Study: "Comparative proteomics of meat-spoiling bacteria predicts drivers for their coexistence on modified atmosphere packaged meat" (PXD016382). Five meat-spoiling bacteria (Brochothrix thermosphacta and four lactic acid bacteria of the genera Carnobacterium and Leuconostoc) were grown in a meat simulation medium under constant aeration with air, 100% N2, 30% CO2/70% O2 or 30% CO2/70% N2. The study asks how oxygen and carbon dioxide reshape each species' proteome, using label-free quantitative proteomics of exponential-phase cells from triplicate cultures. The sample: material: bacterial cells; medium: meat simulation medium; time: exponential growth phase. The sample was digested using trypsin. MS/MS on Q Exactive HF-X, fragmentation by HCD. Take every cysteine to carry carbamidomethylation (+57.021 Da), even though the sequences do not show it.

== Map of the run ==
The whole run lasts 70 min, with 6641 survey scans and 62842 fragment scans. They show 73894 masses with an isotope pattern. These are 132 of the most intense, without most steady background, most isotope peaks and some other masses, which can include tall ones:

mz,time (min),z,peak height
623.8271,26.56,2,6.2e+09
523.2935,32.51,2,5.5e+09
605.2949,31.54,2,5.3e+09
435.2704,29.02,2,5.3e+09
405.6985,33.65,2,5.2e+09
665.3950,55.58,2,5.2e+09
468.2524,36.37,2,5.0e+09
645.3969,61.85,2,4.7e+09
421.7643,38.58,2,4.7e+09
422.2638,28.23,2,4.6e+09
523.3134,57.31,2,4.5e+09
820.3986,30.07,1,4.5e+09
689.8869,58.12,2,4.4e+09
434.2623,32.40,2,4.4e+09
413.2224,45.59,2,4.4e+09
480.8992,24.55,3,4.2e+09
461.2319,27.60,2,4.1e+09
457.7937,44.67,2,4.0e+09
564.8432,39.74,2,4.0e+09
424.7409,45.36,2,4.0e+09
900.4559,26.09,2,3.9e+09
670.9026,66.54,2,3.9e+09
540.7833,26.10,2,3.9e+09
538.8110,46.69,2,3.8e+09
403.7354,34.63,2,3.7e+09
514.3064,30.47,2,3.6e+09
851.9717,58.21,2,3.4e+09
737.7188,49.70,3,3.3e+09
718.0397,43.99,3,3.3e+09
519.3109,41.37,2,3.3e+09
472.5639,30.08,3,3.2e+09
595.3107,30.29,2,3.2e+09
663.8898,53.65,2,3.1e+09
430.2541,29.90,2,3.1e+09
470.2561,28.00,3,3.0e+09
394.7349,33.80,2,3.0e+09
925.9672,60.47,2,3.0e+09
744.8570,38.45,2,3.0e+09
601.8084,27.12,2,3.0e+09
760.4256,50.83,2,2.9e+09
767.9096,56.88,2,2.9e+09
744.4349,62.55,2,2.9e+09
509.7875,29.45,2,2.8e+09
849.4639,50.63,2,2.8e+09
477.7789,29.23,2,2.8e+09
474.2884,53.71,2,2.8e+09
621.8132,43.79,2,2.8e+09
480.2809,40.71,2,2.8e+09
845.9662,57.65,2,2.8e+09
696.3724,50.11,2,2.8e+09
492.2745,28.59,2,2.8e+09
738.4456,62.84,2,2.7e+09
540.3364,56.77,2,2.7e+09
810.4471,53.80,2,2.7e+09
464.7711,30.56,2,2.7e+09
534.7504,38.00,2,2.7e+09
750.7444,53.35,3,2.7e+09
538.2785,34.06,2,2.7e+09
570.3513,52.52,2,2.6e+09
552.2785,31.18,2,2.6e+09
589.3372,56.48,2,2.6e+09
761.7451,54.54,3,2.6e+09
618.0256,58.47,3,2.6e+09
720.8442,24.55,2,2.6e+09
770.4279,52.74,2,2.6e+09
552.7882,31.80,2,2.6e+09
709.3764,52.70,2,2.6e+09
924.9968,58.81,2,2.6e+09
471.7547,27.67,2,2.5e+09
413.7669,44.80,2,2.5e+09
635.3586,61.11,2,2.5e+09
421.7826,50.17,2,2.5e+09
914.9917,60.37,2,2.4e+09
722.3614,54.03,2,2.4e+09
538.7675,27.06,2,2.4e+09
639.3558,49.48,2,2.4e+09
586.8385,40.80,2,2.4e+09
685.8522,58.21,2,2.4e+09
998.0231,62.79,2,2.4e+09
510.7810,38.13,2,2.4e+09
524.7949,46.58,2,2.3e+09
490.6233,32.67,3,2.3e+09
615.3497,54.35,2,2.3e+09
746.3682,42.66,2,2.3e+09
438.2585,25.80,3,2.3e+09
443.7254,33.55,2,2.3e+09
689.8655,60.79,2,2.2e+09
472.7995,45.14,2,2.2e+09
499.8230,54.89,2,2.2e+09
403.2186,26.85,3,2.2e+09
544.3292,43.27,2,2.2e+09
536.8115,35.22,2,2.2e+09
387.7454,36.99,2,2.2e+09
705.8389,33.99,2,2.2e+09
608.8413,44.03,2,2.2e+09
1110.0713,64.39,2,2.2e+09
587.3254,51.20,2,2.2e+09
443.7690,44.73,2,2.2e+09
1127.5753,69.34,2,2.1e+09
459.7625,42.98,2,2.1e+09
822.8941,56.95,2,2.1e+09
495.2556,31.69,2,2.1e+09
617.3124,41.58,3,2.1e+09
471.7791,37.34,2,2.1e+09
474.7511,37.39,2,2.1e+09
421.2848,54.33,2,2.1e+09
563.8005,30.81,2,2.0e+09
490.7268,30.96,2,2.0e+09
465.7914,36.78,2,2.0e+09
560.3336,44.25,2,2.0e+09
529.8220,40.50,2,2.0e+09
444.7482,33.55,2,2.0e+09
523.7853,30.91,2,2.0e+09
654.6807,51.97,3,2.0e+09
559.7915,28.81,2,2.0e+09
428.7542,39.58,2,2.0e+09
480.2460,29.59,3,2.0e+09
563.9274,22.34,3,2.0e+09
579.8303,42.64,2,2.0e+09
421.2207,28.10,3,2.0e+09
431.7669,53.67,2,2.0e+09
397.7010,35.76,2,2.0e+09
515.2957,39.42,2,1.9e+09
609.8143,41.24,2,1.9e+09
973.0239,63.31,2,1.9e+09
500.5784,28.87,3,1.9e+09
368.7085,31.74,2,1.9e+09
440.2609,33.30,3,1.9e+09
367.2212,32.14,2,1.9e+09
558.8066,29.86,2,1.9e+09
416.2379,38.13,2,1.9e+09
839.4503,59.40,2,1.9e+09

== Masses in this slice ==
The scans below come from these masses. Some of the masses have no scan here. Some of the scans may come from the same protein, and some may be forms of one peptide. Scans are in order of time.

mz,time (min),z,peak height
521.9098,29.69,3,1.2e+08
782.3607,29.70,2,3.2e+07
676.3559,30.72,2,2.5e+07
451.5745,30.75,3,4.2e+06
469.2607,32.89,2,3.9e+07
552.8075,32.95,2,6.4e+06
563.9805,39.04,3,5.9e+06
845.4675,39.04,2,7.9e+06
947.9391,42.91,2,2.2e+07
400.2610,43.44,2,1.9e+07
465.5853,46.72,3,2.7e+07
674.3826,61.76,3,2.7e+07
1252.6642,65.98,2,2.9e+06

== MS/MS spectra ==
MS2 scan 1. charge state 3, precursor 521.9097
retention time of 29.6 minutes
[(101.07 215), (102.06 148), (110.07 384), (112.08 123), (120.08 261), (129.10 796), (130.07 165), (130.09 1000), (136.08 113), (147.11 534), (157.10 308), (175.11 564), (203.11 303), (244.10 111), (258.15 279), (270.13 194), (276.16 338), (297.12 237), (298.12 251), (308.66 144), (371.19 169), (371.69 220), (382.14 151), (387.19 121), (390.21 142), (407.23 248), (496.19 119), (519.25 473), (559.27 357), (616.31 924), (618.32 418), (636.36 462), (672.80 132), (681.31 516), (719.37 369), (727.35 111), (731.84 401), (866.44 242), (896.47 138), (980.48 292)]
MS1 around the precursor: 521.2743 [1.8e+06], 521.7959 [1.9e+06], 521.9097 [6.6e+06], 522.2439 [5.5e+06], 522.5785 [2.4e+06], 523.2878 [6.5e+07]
Explained peaks: y1 147.11 | y2 276.16 | y4 519.25 | y5 618.32 | y6 719.37 | y7 866.44 | y8 980.48 | y9++ 559.27 | y11++ 681.31 | y12++ 731.84 | b2 203.11 | y1-H2O 129.10 | y1-NH3 130.09 | y2-H2O 258.15 | y3-H2O 387.19 | y11-NH3++ 672.80 | a2 175.11 | int. NE 244.10 | int. DEH 382.14 | int. DEHN 496.19 | E immonium 102.06 | H immonium 110.07 | F immonium 120.08
Peptide matches: {"TTDEHNFTVNEEK": "99%"}
Protein: Pseudouridine synthase (RAK27_04640, A0AAW9JMW6)

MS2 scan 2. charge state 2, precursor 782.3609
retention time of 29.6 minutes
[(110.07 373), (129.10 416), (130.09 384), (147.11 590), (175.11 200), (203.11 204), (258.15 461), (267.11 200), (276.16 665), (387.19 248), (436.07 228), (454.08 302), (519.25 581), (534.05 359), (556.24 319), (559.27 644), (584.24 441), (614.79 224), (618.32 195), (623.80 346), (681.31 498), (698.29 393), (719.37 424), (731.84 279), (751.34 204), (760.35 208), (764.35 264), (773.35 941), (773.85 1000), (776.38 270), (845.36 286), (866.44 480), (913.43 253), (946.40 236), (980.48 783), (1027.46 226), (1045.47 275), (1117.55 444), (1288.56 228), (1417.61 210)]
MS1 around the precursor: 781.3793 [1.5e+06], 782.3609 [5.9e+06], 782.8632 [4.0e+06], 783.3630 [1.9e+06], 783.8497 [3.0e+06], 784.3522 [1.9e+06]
Same neutral mass as scan 1, in a different charge state and at about the same time. The peaks in common include that scan's y4, y5, y6, y7, y8, y9++, y11++ and y12++.
Explained peaks: y1 147.11 | y2 276.16 | y4 519.25 | y5 618.32 | y6 719.37 | y7 866.44 | y8 980.48 | y9 1117.55 | y9++ 559.27 | y10++ 623.80 | y11++ 681.31 | y12++ 731.84 | b2 203.11 | b5 584.24 | b6 698.29 | b7 845.36 | b8 946.40 | b9 1045.47 | b11 1288.56 | b12 1417.61 | y1-H2O 129.10 | y1-NH3 130.09 | y2-H2O 258.15 | y3-H2O 387.19 | y10-H2O++ 614.79 | b9-H2O 1027.46 | a2 175.11 | a5 556.24 | p-H2O++ 773.35 | p-NH3++ 773.85 | int. EH 267.11 | H immonium 110.07
Peptide matches: {"TTDEHNFTVNEEK": "99%"}
Protein: Pseudouridine synthase (RAK27_04640, A0AAW9JMW6)

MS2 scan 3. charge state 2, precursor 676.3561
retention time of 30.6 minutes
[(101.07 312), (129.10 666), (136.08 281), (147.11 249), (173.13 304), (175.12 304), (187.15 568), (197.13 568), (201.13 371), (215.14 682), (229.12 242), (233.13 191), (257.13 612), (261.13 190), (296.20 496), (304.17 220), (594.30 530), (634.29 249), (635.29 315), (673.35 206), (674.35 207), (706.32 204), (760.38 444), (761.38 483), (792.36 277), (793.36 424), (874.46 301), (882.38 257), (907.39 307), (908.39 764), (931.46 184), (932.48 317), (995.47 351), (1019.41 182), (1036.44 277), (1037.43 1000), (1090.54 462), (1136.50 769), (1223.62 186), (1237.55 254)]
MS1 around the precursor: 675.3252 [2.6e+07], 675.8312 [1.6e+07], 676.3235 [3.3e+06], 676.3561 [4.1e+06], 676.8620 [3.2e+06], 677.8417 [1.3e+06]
Explained peaks: y1 147.11 | y9 932.48 | Y immonium 136.08
Peptide matches: {"KYQAGDLSDQVK": "60%"}
Protein: S41 family peptidase (RAK27_17835, A0AAW9JUJ5), if the peptide is right

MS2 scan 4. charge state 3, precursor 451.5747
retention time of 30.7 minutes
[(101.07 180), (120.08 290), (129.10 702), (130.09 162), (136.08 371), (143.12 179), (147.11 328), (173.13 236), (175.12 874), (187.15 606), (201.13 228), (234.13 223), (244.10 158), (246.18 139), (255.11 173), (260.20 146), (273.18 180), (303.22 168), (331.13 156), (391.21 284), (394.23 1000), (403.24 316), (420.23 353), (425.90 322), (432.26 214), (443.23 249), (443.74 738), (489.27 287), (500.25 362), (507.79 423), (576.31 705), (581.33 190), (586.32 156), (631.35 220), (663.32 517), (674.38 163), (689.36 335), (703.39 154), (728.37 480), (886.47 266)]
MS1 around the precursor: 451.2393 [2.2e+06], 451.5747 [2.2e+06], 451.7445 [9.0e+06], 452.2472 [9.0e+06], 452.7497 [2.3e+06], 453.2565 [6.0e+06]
Explained peaks: y1 147.11 | y2 246.18 | y4 489.27 | y5 576.31 | b3 420.23 | b6 663.32 | y1-H2O 129.10 | y1-NH3 130.09 | int. AGD 244.10 | int. SDQ 331.13 | Q immonium 101.07 | Y immonium 136.08
Peptide matches: {"KYQAGDLSDQVK selected as M+1": "99%"}
Protein: S41 family peptidase (RAK27_17835, A0AAW9JUJ5)

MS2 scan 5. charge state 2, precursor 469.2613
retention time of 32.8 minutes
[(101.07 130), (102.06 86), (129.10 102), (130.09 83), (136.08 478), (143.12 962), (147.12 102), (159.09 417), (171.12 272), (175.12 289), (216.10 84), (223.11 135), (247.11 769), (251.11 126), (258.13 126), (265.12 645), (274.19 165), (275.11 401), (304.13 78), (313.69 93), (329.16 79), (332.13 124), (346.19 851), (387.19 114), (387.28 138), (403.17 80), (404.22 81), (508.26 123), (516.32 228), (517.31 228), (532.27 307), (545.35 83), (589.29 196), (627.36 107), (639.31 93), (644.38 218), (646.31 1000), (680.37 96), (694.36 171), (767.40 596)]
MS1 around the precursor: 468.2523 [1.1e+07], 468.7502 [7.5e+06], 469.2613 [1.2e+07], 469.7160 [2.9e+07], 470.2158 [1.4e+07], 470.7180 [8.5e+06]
Explained peaks: y1 147.12 | y3 404.22 | y4 517.31 | y5 680.37 | y6 767.40 | b2 171.12 | y1-H2O 129.10 | y1-NH3 130.09 | y3-NH3 387.19 | a2 143.12 | Q immonium 101.07 | E immonium 102.06 | Y immonium 136.08
Peptide matches: {"AVSYLQEK": "99%"}
Protein: S41 family peptidase (RAK27_17835, A0AAW9JUJ5)
Likely interfering peptide: EYGGWGNR, 2+, precursor 469.71. Ions: y1 175.12 | y3 346.19 | y4 532.27 | y5 589.29 | y6 646.31

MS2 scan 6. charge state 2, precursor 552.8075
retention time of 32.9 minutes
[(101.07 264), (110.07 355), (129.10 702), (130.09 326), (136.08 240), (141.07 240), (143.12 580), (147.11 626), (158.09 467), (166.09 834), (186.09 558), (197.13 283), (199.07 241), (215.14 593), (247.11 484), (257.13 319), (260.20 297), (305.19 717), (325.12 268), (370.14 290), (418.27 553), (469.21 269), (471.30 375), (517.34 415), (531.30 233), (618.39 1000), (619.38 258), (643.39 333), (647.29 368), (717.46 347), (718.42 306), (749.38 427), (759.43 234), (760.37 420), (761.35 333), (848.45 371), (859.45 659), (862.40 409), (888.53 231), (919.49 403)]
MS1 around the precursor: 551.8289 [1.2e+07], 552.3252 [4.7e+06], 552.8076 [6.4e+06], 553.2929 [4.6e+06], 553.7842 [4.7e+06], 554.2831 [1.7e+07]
Explained peaks: y1 147.11 | y3 305.19 | y4 418.27 | y5 517.34 | y6 618.39 | y7 717.46 | y9 888.53 | y1-H2O 129.10 | y1-NH3 130.09 | b2-H2O 199.07 | b4-H2O 370.14 | b5-H2O 469.21
Peptide matches: {"ESGNVTVIGTK": "99%"}
Protein: S41 family peptidase (RAK27_17835, A0AAW9JUJ5)

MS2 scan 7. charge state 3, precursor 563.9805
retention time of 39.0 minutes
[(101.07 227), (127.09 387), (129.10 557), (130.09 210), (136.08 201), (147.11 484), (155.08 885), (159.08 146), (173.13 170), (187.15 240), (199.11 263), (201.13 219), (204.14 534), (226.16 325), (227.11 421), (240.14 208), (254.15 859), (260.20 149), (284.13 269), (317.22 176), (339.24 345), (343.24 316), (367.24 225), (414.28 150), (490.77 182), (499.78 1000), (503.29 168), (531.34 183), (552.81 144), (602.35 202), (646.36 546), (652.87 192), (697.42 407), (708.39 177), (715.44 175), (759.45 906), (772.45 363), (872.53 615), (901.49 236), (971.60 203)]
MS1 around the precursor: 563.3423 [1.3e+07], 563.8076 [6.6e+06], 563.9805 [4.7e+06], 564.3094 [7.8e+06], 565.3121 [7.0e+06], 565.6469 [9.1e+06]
Explained peaks: y1 147.11 | y2 260.20 | y10++ 552.81 | y12++ 652.87 | b2 159.08 | y1-H2O 129.10 | y1-NH3 130.09 | y13-NH3++ 708.39 | b3-H2O 240.14 | Q immonium 101.07
Peptide matches: {"GTVQTVANLSDKSELK": "90%"}
Protein: S41 family peptidase (RAK27_17835, A0AAW9JUJ5)

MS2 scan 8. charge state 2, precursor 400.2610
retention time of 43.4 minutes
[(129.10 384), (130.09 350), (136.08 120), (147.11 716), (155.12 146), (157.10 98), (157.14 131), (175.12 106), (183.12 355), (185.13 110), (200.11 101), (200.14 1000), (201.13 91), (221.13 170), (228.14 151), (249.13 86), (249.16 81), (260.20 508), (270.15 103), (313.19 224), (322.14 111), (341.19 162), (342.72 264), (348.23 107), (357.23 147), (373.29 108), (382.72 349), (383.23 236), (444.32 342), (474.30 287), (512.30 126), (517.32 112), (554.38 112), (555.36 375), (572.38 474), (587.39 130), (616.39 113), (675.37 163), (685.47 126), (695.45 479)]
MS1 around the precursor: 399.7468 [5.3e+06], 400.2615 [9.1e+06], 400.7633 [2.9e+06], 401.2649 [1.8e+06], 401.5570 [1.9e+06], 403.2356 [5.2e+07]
Explained peaks: y1 147.11 | y2 260.20 | y3 373.29 | y4 444.32 | y5 572.38 | y6 685.47 | b2 228.14 | y1-H2O 129.10 | y1-NH3 130.09 | y5-NH3 555.36 | a2 200.14 | int. AI-CO 157.14 | int. AI 185.13 | int. LQA 313.19
Peptide matches: {"NLQAILK": "99%"}
Protein: S41 family peptidase (RAK27_17835, A0AAW9JUJ5)

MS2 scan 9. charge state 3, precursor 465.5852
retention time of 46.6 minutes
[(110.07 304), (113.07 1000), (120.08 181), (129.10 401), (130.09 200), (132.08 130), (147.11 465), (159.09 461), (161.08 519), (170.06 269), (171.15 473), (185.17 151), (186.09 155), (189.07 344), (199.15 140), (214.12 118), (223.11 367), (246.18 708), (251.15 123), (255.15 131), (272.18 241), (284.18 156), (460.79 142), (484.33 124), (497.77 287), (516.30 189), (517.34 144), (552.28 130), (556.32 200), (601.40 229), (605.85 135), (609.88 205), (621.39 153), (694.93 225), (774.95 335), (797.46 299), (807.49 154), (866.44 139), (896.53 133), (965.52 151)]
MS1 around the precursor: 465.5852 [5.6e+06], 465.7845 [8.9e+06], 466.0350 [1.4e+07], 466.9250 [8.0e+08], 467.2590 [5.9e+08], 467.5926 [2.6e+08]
Explained peaks: y1 147.11 | y2 284.18 | y8++ 497.77 | y1-NH3 130.09 | a2 272.18 | H immonium 110.07 | W immonium 159.09
Peptide matches: {"WLTPEGQWIHK": "90%"}
Protein: S41 family peptidase (RAK27_17835, A0AAW9JUJ5)

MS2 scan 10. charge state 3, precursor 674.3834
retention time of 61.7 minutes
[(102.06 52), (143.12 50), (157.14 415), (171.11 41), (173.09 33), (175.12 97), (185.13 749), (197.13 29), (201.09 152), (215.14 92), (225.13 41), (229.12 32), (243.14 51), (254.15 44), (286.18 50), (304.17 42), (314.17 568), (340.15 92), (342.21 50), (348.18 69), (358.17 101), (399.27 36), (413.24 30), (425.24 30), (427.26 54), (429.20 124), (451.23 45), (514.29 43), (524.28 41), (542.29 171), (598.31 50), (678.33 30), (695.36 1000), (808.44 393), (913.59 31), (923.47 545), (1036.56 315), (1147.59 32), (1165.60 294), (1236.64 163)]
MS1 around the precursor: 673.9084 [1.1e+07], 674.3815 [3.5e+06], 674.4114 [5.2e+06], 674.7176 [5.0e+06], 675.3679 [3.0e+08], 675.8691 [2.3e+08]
Explained peaks: y1 175.12 | b2 171.11 | a2 143.12 | E immonium 102.06
Peptide matches: {"GLEPTIAVDLPDYVHLLR": "60%"}
Protein: S41 family peptidase (RAK27_17835, A0AAW9JUJ5), if the peptide is right

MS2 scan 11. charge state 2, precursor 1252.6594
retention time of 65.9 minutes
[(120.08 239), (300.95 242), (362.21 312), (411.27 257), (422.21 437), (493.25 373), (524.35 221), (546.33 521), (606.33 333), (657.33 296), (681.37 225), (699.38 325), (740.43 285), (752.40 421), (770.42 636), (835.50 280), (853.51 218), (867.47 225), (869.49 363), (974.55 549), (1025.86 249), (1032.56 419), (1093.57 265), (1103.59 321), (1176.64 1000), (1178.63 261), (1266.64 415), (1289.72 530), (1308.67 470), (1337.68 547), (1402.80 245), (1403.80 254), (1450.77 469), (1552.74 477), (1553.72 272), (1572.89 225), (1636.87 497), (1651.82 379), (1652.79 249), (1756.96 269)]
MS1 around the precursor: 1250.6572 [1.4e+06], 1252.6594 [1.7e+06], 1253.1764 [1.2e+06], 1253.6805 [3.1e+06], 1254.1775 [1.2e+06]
Explained peaks: y4 422.21 | y5 493.25 | y6 606.33 | y11 1093.57 | y14 1308.67 | y16 1552.74 | y17 1651.82 | b7 740.43 | b8 853.51 | b8-H2O 835.50 | b11-H2O 1178.63 | int. PVTL 411.27 | int. PVTLL 524.35
Peptide matches: {"VTEPVTLLVDEGSASASEILAGAM[Oxidation]K": "90%"}
Protein: S41 family peptidase (RAK27_17835, A0AAW9JUJ5)

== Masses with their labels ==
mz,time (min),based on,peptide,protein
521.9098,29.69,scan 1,TTDEHNFTVNEEK,Pseudouridine synthase (A0AAW9JMW6)
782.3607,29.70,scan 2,TTDEHNFTVNEEK,Pseudouridine synthase (A0AAW9JMW6)
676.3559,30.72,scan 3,KYQAGDLSDQVK (uncertain),"S41 family peptidase (A0AAW9JUJ5), if the peptide is right"
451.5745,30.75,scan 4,KYQAGDLSDQVK selected as M+1,S41 family peptidase (A0AAW9JUJ5)
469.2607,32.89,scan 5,AVSYLQEK,S41 family peptidase (A0AAW9JUJ5)
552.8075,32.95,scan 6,ESGNVTVIGTK,S41 family peptidase (A0AAW9JUJ5)
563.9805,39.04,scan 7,GTVQTVANLSDKSELK,S41 family peptidase (A0AAW9JUJ5)
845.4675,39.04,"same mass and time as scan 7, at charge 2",GTVQTVANLSDKSELK,S41 family peptidase (A0AAW9JUJ5)
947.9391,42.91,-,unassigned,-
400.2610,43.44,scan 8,NLQAILK,S41 family peptidase (A0AAW9JUJ5)
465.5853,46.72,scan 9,WLTPEGQWIHK,S41 family peptidase (A0AAW9JUJ5)
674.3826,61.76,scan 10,GLEPTIAVDLPDYVHLLR (uncertain),"S41 family peptidase (A0AAW9JUJ5), if the peptide is right"
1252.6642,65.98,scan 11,VTEPVTLLVDEGSASASEILAGAM[Oxidation]K,S41 family peptidase (A0AAW9JUJ5)

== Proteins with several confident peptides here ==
- Scans 4, 5, 6, 7, 8, 9 and 11: 7 peptides of S41 family peptidase (RAK27_17835, A0AAW9JUJ5). These scans cover residues 311-346, 351-366, 372-382, 407-425 and 487-494 of its 494 residues. Scans 3 and 10 may belong here too.